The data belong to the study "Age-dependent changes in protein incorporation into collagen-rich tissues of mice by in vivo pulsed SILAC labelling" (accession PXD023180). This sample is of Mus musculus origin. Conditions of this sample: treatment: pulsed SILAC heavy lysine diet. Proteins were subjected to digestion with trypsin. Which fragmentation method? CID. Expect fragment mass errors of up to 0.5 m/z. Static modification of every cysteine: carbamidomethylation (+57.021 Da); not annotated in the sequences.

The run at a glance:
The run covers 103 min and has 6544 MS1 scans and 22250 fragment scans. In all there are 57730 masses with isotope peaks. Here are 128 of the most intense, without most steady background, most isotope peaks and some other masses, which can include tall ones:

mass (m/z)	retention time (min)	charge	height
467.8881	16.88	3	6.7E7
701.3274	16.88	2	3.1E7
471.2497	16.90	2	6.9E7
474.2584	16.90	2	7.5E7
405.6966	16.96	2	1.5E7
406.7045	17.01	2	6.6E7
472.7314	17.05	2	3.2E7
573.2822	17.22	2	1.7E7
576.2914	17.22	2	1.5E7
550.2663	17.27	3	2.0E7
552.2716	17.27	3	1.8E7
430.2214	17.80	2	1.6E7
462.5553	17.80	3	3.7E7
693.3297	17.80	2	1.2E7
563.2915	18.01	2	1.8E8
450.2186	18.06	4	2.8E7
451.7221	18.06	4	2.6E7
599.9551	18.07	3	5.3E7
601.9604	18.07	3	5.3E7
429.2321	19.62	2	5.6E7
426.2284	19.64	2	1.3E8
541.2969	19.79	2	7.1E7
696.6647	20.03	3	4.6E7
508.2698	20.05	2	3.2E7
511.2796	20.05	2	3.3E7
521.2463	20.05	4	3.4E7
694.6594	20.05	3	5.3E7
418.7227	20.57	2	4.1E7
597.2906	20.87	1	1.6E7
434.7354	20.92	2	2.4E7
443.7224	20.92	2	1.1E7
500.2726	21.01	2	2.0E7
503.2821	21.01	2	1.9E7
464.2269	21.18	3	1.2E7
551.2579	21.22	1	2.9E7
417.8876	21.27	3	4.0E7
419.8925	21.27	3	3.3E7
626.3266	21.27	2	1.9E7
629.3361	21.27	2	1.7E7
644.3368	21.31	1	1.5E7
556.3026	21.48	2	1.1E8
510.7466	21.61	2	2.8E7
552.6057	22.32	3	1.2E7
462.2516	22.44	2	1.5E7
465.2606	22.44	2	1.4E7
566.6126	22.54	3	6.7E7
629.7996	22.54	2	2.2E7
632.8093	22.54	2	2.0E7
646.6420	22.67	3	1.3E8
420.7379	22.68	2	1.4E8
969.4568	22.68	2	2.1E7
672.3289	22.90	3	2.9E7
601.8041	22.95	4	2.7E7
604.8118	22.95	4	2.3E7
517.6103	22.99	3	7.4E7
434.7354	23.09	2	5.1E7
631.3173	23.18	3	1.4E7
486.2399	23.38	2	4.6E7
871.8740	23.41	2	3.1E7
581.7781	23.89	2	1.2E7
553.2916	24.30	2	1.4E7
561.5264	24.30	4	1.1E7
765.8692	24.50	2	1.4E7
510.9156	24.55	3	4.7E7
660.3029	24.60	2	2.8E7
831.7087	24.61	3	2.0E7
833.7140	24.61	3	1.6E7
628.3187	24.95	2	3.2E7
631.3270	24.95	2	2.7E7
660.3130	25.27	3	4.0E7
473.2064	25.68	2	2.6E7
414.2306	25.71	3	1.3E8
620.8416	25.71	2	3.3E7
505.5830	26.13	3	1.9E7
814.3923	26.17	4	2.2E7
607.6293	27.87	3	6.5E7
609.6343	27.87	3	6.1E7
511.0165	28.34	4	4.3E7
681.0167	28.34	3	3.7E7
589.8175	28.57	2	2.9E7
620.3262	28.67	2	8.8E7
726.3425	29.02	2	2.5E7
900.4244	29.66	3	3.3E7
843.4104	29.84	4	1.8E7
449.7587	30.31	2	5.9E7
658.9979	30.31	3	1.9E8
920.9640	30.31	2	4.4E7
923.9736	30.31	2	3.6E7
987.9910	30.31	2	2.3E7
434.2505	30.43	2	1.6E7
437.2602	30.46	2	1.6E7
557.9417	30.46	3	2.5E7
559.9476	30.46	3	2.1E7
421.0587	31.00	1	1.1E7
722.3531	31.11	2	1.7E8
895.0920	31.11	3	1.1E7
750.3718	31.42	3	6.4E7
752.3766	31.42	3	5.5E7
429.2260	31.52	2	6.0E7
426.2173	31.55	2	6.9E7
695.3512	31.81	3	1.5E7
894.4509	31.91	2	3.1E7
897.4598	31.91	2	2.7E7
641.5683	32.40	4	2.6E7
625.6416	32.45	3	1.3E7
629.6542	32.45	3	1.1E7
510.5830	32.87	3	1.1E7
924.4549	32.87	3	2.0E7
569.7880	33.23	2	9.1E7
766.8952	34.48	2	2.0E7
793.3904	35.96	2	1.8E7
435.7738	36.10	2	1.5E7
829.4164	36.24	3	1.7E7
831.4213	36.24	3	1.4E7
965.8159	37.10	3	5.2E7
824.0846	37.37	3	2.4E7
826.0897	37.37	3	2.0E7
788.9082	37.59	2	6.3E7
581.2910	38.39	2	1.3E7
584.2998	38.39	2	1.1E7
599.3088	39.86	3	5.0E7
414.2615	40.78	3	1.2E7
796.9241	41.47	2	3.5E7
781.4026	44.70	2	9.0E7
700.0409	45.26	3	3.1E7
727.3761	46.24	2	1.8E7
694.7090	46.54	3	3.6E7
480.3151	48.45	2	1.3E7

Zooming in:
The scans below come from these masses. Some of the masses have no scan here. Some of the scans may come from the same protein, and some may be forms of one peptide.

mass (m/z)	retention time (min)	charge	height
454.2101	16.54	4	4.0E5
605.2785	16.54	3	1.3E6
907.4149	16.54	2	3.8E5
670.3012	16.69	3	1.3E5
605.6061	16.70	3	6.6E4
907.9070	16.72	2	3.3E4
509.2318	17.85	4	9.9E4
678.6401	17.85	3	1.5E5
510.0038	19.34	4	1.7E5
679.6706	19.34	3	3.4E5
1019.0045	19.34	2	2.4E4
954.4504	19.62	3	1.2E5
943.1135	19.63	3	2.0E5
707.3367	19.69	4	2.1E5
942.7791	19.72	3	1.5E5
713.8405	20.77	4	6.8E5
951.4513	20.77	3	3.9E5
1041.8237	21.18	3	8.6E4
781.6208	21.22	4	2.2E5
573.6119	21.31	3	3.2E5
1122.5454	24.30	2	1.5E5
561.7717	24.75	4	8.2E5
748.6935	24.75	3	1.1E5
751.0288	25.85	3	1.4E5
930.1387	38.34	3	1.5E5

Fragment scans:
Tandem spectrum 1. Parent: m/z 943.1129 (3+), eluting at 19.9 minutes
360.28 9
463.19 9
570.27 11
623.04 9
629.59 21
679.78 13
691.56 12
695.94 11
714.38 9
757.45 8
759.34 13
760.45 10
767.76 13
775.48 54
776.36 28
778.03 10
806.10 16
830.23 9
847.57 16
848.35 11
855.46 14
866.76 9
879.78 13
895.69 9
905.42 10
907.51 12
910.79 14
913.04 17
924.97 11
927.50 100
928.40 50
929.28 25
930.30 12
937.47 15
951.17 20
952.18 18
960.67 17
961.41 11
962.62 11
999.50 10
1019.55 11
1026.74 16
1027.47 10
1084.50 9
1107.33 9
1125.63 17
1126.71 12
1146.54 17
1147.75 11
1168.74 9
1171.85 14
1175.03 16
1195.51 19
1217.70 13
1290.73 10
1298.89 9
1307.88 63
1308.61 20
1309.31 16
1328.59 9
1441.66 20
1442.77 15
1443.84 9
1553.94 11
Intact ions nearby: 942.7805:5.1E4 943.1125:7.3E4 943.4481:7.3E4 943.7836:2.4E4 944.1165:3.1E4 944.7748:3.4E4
Best match: GRPQGTSQDSSRQPQAGQGQ[Deamidated]PSQSGSGR (40%); GRPQGTSQDSSRQPQAGQGQPSQ[Deamidated]SGSGR (35%); GRPQGTSQDSSRQPQAGQ[Deamidated]GQPSQSGSGR (10%)
Protein: Filaggrin family member 2 (Flg2, A0AAA9WWH7)
Peak annotations, assuming the first: {"463.19": "y5", "775.48": "y8", "961.41": "y10", "1146.54": "y12", "1217.70": "y13", "907.51": "y18++", "951.17": "y19++", "1195.51": "y24++", "1307.88": "y26++", "927.50": "b9", "629.59": "b12++", "806.10": "b15++", "962.62": "b19++", "1027.47": "b20++", "757.45": "y8-H2O", "1084.50": "b11-NH3", "1298.89": "b26++ or y26-H2O++", "937.47": "parent-H2O+++", "776.36": "y8 iso1", "928.40": "b9 iso1"}

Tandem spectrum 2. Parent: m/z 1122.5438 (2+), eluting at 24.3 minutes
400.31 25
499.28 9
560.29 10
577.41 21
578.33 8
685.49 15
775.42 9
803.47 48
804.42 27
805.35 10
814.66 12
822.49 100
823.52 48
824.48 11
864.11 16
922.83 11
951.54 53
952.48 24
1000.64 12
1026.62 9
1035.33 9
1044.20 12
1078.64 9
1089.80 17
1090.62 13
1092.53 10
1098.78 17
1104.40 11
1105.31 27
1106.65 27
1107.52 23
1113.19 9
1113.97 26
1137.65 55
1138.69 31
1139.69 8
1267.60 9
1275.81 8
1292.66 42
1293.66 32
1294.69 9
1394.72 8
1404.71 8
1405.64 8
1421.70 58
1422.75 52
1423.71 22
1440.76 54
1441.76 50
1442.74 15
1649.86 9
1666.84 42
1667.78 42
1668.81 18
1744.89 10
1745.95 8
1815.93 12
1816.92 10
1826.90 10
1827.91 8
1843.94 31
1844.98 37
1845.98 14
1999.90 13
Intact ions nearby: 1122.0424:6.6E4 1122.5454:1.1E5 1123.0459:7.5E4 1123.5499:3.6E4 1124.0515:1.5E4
Best match: RSPVHPESSEGEEHSVVPQR selected as M+1 (90%)
Protein: Filaggrin family member 2 (Flg2, A0AAA9WWH7)
Peak annotations: {"400.31": "y3", "499.28": "y4", "685.49": "y6", "822.49": "y7", "951.54": "y8", "1137.65": "y10", "1440.76": "y13", "1666.84": "y15", "1999.90": "y18", "1000.64": "y18++", "1044.20": "y19++", "577.41": "b5", "803.47": "b7", "1106.65": "b10", "1292.66": "b12", "1421.70": "b13", "1744.89": "b16", "1843.94": "b17", "1649.86": "y15-NH3", "560.29": "b5-NH3", "1275.81": "b12-NH3", "1404.71": "b13-NH3", "1826.90": "b17-NH3", "775.42": "a7", "1078.64": "a10", "1815.93": "a17", "1035.33": "b19++ or y19-H2O++", "1113.19": "parent-H2O++", "578.33": "b5 iso1", "804.42": "b7 iso1", "823.52": "y7 iso1", "952.48": "y8 iso1", "1107.52": "b10 iso1", "1138.69": "y10 iso1", "1293.66": "b12 iso1", "1405.64": "b13-NH3 iso1", "1422.75": "b13 iso1", "1441.76": "y13 iso1", "1667.78": "y15 iso1", "1745.95": "b16 iso1", "1827.91": "b17-NH3 iso1", "1844.98": "b17 iso1"}

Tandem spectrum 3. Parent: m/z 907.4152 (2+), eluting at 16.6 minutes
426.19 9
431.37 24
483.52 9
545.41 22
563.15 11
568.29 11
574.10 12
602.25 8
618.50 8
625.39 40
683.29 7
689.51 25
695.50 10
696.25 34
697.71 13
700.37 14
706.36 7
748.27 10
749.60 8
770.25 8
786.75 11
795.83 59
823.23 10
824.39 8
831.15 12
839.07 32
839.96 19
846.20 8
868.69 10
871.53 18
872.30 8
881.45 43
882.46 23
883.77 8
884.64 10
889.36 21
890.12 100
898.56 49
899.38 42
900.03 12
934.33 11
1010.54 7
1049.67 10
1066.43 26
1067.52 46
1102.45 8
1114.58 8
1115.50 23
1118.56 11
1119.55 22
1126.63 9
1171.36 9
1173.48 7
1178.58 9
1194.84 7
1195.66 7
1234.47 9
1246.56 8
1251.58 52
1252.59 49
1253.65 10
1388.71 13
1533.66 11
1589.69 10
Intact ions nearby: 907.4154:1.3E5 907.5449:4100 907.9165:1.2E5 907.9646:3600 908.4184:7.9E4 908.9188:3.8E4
Best match: HSGSGHGQGQGQAGHQQR (99%)
Protein: Filaggrin family member 2 (Flg2, A0AAA9WWH7)
Peak annotations: {"431.37": "y3", "568.29": "y4", "625.39": "y5", "696.25": "y6", "881.45": "y8", "1066.43": "y10", "1251.58": "y12", "1388.71": "y13", "1589.69": "y16", "795.83": "y16++", "839.07": "y17++", "426.19": "b5", "563.15": "b6", "748.27": "b8", "1118.56": "b12", "1246.56": "b14", "545.41": "b6-H2O", "602.25": "b7-H2O", "683.29": "b15-H2O++", "898.56": "parent-H2O++", "882.46": "y8 iso1", "1252.59": "y12 iso1"}

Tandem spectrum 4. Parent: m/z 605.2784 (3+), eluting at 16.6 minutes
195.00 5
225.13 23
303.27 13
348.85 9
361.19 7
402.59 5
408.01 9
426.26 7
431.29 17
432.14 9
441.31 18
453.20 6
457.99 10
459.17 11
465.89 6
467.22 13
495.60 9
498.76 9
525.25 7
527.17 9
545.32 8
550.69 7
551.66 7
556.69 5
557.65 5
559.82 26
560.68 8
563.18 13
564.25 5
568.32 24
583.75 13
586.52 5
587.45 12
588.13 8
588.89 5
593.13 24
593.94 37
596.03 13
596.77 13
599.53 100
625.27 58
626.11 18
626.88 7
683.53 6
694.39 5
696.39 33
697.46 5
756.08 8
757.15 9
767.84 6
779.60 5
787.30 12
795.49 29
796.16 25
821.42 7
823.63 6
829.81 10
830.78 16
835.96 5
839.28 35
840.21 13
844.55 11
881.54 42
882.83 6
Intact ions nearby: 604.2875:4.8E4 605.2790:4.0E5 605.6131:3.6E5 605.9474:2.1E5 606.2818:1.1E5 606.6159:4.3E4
Same neutral mass as scan 3, at another charge and at about the same time. The peaks in common include scan 3's b6, y3, y4, y5, y6, y8, y16++ and y17++.
Best match: HSGSGHGQGQGQAGHQQR (99%)
Protein: Filaggrin family member 2 (Flg2, A0AAA9WWH7)
Peak annotations: {"303.27": "y2", "431.29": "y3", "568.32": "y4", "625.27": "y5", "696.39": "y6", "348.85": "y6++", "881.54": "y8", "441.31": "y8++", "795.49": "y16++", "839.28": "y17++", "225.13": "b2", "426.26": "b5", "563.18": "b6", "467.22": "b10++", "495.60": "b11++", "545.32": "b6-H2O", "559.82": "b12++ or y17+++", "599.53": "parent-H2O+++", "564.25": "b6 iso1", "626.11": "y5 iso1", "697.46": "y6 iso1"}

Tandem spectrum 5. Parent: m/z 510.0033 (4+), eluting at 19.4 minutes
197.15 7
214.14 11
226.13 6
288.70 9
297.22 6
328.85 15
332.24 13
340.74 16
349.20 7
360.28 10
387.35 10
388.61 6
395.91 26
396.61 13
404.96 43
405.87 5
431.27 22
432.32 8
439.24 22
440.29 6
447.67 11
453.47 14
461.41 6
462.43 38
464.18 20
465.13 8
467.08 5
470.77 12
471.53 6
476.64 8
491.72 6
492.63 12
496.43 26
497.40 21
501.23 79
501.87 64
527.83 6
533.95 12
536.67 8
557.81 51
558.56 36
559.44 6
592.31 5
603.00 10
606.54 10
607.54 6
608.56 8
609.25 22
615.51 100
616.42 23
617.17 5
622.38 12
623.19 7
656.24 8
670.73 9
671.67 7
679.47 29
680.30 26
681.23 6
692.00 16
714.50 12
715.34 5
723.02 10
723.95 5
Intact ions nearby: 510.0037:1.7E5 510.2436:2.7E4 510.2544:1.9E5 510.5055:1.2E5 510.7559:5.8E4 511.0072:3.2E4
Best match: GRPQGPSQDSSRQPQAGQR (99%)
Protein: Filaggrin family member 2 (Flg2, A0AAA9WWH7)
Peak annotations: {"360.28": "y3", "431.27": "y4", "656.24": "y6", "328.85": "y6++", "470.77": "y8++", "557.81": "y10++", "615.51": "y11++", "679.47": "y12++", "723.02": "y13++", "214.14": "b2", "439.24": "b4", "340.74": "b7++", "404.96": "b8++", "462.43": "b9++", "197.15": "b2-NH3", "453.47": "b9-H2O++ or y12+++", "432.32": "y4 iso1", "440.29": "b4 iso1"}

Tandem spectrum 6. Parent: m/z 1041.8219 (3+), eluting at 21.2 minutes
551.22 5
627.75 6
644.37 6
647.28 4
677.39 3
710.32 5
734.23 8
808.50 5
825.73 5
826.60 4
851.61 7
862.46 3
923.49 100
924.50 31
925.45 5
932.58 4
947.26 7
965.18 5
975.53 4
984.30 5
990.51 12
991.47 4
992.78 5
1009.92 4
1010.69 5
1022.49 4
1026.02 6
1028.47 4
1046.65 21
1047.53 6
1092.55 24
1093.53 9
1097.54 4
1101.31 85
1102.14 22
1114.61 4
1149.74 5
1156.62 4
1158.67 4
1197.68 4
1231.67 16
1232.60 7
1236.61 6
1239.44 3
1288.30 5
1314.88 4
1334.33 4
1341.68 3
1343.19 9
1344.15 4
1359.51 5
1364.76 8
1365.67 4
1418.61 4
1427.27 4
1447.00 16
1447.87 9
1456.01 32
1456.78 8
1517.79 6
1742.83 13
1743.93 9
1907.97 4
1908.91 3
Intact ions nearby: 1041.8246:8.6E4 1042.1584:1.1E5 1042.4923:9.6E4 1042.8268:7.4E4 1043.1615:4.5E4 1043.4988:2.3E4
Best match: GRPQGPSQDSSRQPQASQGQPSQSGSGSSPR (99%)
Protein: Filaggrin family member 2 (Flg2, A0AAA9WWH7)
Peak annotations: {"647.28": "y7", "734.23": "y8", "862.46": "y9", "1046.65": "y11", "1231.67": "y13", "1359.51": "y14", "1517.79": "y16", "1742.83": "y18", "1101.31": "y22++", "1158.67": "y23++", "1314.88": "y26++", "1343.19": "y27++", "1456.01": "y29++", "808.50": "b8", "923.49": "b9", "1010.69": "b10", "1097.54": "b11", "947.26": "b18++", "975.53": "b19++", "1239.44": "b24++", "1028.47": "y11-H2O", "1156.62": "y12-H2O", "1341.68": "y14-H2O", "1236.61": "b12-NH3", "1364.76": "b13-NH3", "1447.00": "y29-H2O++ or y15", "924.50": "b9 iso1", "1047.53": "y11 iso1", "1232.60": "y13 iso1", "1365.67": "b13-NH3 iso1", "1743.93": "y18 iso1"}

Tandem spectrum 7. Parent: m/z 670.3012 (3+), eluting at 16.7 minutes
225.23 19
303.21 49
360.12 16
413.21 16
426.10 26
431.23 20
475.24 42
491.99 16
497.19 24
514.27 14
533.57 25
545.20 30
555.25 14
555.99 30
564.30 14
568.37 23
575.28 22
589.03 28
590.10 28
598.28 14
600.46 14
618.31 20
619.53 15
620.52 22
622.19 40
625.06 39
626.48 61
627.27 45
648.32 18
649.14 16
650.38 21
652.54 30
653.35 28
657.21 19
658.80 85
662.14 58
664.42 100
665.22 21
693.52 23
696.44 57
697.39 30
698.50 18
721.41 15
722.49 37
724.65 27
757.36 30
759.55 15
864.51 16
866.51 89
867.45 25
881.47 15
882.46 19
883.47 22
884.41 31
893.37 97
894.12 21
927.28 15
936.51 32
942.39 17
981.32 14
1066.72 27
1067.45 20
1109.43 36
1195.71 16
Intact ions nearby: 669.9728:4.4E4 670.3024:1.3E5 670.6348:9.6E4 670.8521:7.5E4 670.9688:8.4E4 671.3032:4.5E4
Best match: HSGSGHGHGEGQGQAGHQQR (99%)
Protein: Filaggrin family member 2 (Flg2, A0AAA9WWH7)
Peak annotations: {"303.21": "y2", "431.23": "y3", "568.37": "y4", "696.44": "y6", "881.47": "y8", "1066.72": "y10", "1195.71": "y11", "598.28": "y11++", "893.37": "y18++", "936.51": "y19++", "225.23": "b2", "426.10": "b5", "757.36": "b8", "657.21": "b14++", "721.41": "b16++", "545.20": "b6-H2O", "491.99": "b11-H2O++", "555.99": "b12-H2O++", "648.32": "b14-H2O++", "413.21": "y3-H2O or y7++", "625.06": "y5 or y19+++", "864.51": "y17++ or y8-NH3", "664.42": "parent-H2O+++", "697.39": "y6 iso1"}

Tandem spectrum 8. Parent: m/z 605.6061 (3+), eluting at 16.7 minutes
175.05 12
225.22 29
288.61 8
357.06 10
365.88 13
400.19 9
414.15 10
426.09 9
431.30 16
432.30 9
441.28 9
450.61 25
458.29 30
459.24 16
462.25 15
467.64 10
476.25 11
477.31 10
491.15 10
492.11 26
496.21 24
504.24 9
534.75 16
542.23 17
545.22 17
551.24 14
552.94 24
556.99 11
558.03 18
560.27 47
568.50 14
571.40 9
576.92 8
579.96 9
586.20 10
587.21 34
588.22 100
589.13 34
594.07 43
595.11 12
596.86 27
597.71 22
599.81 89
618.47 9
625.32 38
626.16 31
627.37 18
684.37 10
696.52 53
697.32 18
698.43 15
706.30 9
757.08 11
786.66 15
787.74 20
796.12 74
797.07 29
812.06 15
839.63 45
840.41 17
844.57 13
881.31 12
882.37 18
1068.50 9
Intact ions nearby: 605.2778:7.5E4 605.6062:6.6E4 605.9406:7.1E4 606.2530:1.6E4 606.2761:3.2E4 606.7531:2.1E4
Best match: HSGSGHGQGQ[Deamidated]GQAGHQQR (50%); HSGSGHGQ[Deamidated]GQGQAGHQQR (35%)
Protein: Filaggrin family member 2 (Flg2, A0AAA9WWH7)
Peak annotations, assuming the first: {"175.05": "y1", "431.30": "y3", "568.50": "y4", "625.32": "y5", "696.52": "y6", "796.12": "y16++", "839.63": "y17++", "225.22": "b2", "426.09": "b5", "467.64": "b10++", "496.21": "b11++", "757.08": "b16++", "545.22": "b6-H2O", "812.06": "b17-H2O++", "560.27": "b12++ or y17+++", "599.81": "parent-H2O+++", "697.32": "y6 iso1"}

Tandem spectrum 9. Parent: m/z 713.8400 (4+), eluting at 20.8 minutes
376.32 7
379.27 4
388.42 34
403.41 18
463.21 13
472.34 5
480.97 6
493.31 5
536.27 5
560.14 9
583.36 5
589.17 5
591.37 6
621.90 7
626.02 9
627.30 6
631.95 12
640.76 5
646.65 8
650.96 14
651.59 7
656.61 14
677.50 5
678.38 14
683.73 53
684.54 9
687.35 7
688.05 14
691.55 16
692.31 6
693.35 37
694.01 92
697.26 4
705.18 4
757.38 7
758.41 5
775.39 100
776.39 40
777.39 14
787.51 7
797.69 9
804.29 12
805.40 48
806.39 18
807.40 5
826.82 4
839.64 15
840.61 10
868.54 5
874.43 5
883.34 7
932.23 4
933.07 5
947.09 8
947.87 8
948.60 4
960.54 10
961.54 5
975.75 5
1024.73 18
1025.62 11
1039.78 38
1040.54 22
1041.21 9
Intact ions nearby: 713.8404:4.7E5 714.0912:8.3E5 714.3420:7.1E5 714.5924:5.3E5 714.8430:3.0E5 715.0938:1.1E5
Best match: GRPQGPSQDSSRQPQASQGQPSQSGSGR (99%)
Protein: Filaggrin family member 2 (Flg2, A0AAA9WWH7)
Peak annotations: {"376.32": "y4", "463.21": "y5", "591.37": "y6", "678.38": "y7", "775.39": "y8", "388.42": "y8++", "960.54": "y10", "688.05": "y14++", "805.40": "y24+++", "691.55": "b13++", "804.29": "b15++", "839.64": "b16++", "560.14": "b16+++", "947.09": "b18++", "631.95": "b18+++", "650.96": "b19+++", "1039.78": "b20++", "693.35": "b20+++", "797.69": "b23+++", "757.38": "y8-H2O", "776.39": "y8 iso1", "961.54": "y10 iso1"}

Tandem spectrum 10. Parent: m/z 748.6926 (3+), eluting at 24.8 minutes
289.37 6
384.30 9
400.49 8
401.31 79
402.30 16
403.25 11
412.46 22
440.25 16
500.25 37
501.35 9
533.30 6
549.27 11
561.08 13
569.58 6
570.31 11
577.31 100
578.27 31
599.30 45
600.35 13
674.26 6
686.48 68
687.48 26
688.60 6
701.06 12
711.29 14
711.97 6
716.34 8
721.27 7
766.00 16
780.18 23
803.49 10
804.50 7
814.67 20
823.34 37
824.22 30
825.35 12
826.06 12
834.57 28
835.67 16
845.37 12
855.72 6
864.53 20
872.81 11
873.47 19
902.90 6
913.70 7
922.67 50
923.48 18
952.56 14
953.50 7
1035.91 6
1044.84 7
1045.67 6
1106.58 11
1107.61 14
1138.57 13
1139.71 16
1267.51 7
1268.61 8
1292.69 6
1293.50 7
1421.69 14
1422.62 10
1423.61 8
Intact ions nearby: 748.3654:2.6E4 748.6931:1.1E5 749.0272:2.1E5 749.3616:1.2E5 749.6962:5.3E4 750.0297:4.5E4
Best match: RSPVHPESSEGEEHSVVPER (99%)
Protein: Filaggrin family member 2 (Flg2, A0AAA9WWH7)
Peak annotations: {"401.31": "y3", "500.25": "y4", "599.30": "y5", "686.48": "y6", "823.34": "y7", "412.46": "y7++", "1138.57": "y10", "569.58": "y10++", "1267.51": "y11", "721.27": "y13++", "834.57": "y15++", "902.90": "y16++", "1044.84": "y19++", "440.25": "b4", "577.31": "b5", "289.37": "b5++", "674.26": "b6", "803.49": "b7", "1106.58": "b10", "1292.69": "b12", "1421.69": "b13", "711.29": "b13++", "780.18": "b14++", "872.81": "b16++", "922.67": "b17++", "549.27": "a5 or b15+++", "952.56": "y8 or y17++", "501.35": "y4 iso1", "578.27": "b5 iso1", "600.35": "y5 iso1", "687.48": "y6 iso1", "1422.62": "b13 iso1"}

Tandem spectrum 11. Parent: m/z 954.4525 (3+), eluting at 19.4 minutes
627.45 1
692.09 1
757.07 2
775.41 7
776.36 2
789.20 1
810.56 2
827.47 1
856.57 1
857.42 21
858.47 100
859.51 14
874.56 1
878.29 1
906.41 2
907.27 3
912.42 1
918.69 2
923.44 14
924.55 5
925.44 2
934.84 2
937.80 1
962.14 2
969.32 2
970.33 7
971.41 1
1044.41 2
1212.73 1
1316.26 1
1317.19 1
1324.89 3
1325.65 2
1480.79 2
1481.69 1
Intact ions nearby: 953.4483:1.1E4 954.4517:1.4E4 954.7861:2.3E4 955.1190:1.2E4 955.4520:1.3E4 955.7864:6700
Best match: GRPQGPSQDSSRQPQASQGHPSQSGSGR (90%)
Protein: Filaggrin family member 2 (Flg2, A0AAA9WWH7)
Peak annotations: {"775.41": "y8", "1480.79": "y15", "970.33": "y19++", "1324.89": "y26++", "923.44": "b9", "776.36": "y8 iso1", "924.55": "b9 iso1", "1481.69": "y15 iso1"}

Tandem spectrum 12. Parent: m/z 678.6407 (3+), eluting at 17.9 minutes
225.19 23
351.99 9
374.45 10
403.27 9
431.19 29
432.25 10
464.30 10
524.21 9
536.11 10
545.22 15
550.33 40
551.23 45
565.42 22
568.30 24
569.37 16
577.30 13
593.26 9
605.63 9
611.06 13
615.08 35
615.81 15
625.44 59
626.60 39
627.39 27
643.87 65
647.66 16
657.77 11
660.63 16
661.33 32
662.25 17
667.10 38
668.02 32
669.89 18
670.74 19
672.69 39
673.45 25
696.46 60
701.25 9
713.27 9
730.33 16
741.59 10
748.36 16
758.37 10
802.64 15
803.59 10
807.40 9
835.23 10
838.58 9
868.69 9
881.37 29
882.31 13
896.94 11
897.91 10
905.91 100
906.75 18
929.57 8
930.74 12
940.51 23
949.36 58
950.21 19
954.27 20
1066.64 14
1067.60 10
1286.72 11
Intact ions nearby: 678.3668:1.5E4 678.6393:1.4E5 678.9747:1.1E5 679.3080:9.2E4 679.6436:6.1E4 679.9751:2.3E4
Best match: HSGSGQGHGYGQGQAGHQQR (99%)
Protein: Filaggrin family member 2 (Flg2, A0AAA9WWH7)
Peak annotations: {"431.19": "y3", "568.30": "y4", "625.44": "y5", "696.46": "y6", "881.37": "y8", "1066.64": "y10", "1286.72": "y12", "643.87": "y12++", "949.36": "y19++", "225.19": "b2", "748.36": "b8", "403.27": "b9++", "577.30": "b12++", "669.89": "b14++", "802.64": "b17++", "930.74": "b19++", "550.33": "y4-H2O", "807.40": "y7-NH3", "593.26": "b7-H2O", "730.33": "b8-H2O", "672.69": "parent-H2O+++", "432.25": "y3 iso1", "882.31": "y8 iso1", "1067.60": "y10 iso1"}

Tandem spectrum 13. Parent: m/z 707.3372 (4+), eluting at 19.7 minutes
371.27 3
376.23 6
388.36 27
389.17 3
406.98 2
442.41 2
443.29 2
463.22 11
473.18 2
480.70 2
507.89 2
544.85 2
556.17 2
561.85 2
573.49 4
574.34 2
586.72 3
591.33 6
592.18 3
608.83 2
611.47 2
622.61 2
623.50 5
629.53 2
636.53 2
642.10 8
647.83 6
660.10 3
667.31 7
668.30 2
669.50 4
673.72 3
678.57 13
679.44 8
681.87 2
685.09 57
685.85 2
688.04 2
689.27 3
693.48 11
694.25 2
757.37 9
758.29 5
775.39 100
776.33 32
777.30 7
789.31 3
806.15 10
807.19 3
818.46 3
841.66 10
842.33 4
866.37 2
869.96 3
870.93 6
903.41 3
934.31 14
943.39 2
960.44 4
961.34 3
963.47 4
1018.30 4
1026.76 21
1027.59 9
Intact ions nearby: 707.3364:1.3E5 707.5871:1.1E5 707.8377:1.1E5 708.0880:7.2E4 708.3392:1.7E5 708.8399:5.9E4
Best match: GRPQGTSQDSSRQPQAGQGQPSQSGSGR (99%)
Protein: Filaggrin family member 2 (Flg2, A0AAA9WWH7)
Peak annotations: {"376.23": "y4", "463.22": "y5", "591.33": "y6", "775.39": "y8", "388.36": "y8++", "903.41": "y9", "960.44": "y10", "693.48": "b13++", "806.15": "b15++", "841.66": "b16++", "869.96": "b17++", "934.31": "b18++", "1026.76": "b20++", "685.09": "b20+++", "757.37": "y8-H2O", "667.31": "b7-NH3", "592.18": "y6 iso1", "668.30": "b7-NH3 iso1", "758.29": "y8-H2O iso1", "776.33": "y8 iso1", "961.34": "y10 iso1"}

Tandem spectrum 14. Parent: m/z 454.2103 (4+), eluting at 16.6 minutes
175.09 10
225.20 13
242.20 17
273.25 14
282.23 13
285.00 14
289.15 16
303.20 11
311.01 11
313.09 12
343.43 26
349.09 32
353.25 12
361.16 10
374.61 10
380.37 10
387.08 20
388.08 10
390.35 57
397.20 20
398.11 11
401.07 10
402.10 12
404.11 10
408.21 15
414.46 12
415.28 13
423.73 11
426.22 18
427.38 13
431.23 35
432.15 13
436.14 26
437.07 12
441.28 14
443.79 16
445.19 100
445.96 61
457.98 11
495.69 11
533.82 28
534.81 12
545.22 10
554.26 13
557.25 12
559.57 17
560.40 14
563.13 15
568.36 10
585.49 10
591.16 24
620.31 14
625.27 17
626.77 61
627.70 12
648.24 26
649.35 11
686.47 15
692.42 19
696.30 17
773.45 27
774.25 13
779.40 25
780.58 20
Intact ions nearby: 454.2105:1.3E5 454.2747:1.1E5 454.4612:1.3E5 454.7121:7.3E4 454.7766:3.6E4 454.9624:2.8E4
The same neutral mass as scan 4, in a different charge state and at about the same time. Recurring here: that scan's b6, b11++, y2, y3, y4, y5, y6 and y6++.
Best match: HSGSGHGQGQGQAGHQQR (99%)
Protein: Filaggrin family member 2 (Flg2, A0AAA9WWH7)
Peak annotations: {"175.09": "y1", "303.20": "y2", "431.23": "y3", "568.36": "y4", "625.27": "y5", "696.30": "y6", "349.09": "y6++", "533.82": "y10++", "626.77": "y12++", "225.20": "b2", "426.22": "b5", "563.13": "b6", "620.31": "b7", "495.69": "b11++", "692.42": "b15++", "545.22": "b6-H2O", "282.23": "b3 or b6++", "432.15": "y3 iso1"}

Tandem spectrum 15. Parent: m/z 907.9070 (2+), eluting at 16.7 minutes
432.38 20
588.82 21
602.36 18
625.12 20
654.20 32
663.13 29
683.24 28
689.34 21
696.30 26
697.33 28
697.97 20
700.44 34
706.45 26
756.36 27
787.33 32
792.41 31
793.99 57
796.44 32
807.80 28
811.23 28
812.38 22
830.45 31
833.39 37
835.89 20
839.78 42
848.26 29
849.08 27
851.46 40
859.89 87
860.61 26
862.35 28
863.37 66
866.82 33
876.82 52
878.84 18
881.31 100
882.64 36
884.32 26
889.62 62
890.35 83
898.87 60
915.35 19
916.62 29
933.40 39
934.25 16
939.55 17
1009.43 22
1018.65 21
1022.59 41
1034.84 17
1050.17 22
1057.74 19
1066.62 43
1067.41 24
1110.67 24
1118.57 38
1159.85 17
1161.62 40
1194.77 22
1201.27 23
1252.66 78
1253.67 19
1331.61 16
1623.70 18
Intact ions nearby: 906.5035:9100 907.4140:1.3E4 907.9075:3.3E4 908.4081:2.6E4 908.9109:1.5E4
Best match: HSGSGHGQGQGQAGHQQ[Deamidated]R (30%); HSGSGHGQ[Deamidated]GQGQAGHQQR (20%); HSGSGHGQGQGQAGHQ[Deamidated]QR (15%); HSGSGHGQGQ[Deamidated]GQAGHQQR (10%)
Protein: Filaggrin family member 2 (Flg2, A0AAA9WWH7), if the peptide is right
Peak annotations, assuming the first: {"432.38": "y3", "697.33": "y6", "882.64": "y8", "1252.66": "y12", "839.78": "y17++", "933.40": "b10", "1118.57": "b12", "756.36": "b16++", "602.36": "b7-H2O", "915.35": "b10-H2O", "1623.70": "b17-NH3", "898.87": "parent-H2O++", "934.25": "b10 iso1", "1253.67": "y12 iso1"}

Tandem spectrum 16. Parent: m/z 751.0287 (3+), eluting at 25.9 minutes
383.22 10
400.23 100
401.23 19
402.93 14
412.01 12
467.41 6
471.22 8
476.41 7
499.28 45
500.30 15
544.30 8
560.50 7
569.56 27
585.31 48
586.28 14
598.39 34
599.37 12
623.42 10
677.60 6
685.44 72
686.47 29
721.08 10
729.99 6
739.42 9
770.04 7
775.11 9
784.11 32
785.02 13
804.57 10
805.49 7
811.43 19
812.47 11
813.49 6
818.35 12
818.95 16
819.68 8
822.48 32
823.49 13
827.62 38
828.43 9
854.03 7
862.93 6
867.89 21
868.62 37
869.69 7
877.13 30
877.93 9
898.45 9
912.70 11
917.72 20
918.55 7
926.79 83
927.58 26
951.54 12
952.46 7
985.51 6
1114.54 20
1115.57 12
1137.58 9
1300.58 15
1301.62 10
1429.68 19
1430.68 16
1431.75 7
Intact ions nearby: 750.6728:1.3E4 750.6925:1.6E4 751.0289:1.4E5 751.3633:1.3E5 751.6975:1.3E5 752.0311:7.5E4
Best match: RSQVNPESSEGEEHSVVPQR (99%)
Protein: Filaggrin family member 2 (Flg2, A0AAA9WWH7)
Peak annotations: {"400.23": "y3", "499.28": "y4", "598.39": "y5", "685.44": "y6", "822.48": "y7", "412.01": "y7++", "951.54": "y8", "476.41": "y8++", "1137.58": "y10", "569.56": "y10++", "677.60": "y12++", "721.08": "y13++", "471.22": "b4", "585.31": "b5", "811.43": "b7", "898.45": "b8", "985.51": "b9", "1114.54": "b10", "1300.58": "b12", "1429.68": "b13", "784.11": "b14++", "827.62": "b15++", "877.13": "b16++", "926.79": "b17++", "383.22": "y3-NH3", "560.50": "y10-H2O++", "818.35": "b15-H2O++", "867.89": "b16-H2O++", "401.23": "y3 iso1", "500.30": "y4 iso1", "599.37": "y5 iso1", "686.47": "y6 iso1", "812.47": "b7 iso1", "823.49": "y7 iso1", "952.46": "y8 iso1", "1115.57": "b10 iso1", "1301.62": "b12 iso1", "1430.68": "b13 iso1"}

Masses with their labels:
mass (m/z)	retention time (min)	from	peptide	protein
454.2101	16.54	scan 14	HSGSGHGQGQGQAGHQQR	Flg2
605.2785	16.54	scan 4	HSGSGHGQGQGQAGHQQR	Flg2
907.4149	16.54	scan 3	HSGSGHGQGQGQAGHQQR	Flg2
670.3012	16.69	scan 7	HSGSGHGHGEGQGQAGHQQR	Flg2
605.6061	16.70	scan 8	HSGSGHGQGQ[Deamidated]GQAGHQQR (site uncertain)	Flg2
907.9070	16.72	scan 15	HSGSGHGQGQGQAGHQQ[Deamidated]R (only a guess)	Flg2, if the peptide is right
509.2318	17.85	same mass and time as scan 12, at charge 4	HSGSGQGHGYGQGQAGHQQR	Flg2
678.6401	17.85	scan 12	HSGSGQGHGYGQGQAGHQQR	Flg2
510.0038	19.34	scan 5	GRPQGPSQDSSRQPQAGQR	Flg2
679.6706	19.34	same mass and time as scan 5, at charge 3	GRPQGPSQDSSRQPQAGQR	Flg2
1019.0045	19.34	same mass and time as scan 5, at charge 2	GRPQGPSQDSSRQPQAGQR	Flg2
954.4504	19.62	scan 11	GRPQGPSQDSSRQPQASQGHPSQSGSGR	Flg2
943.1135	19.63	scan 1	GRPQGTSQDSSRQPQAGQGQ[Deamidated]PSQSGSGR (site uncertain)	Flg2
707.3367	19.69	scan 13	GRPQGTSQDSSRQPQAGQGQPSQSGSGR	Flg2
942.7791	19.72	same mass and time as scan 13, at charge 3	GRPQGTSQDSSRQPQAGQGQPSQSGSGR	Flg2
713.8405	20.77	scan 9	GRPQGPSQDSSRQPQASQGQPSQSGSGR	Flg2
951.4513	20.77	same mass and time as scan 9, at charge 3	GRPQGPSQDSSRQPQASQGQPSQSGSGR	Flg2
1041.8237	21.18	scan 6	GRPQGPSQDSSRQPQASQGQPSQSGSGSSPR	Flg2
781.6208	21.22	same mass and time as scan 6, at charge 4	GRPQGPSQDSSRQPQASQGQPSQSGSGSSPR	Flg2
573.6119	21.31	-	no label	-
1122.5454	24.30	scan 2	RSPVHPESSEGEEHSVVPQR selected as M+1	Flg2
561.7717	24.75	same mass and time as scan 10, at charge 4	RSPVHPESSEGEEHSVVPER	Flg2
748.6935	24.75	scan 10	RSPVHPESSEGEEHSVVPER	Flg2
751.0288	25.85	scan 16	RSQVNPESSEGEEHSVVPQR	Flg2
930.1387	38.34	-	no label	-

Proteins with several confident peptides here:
- Scans 1, 2, 3, 4, 5, 6, 7, 8, 9, 10, 11, 12, 13, 14 and 16: 11 peptides of Filaggrin family member 2 (Flg2, A0AAA9WWH7). These scans cover residues 1093-1112, 1140-1158, 1296-1323, 1327-1346, 1688-1718, 1739-1756, 1764-1791, 1918-1945, 2831-2850, 3593-3612 and 3691-3710 of its 6708 residues. Scan 15 may belong here too.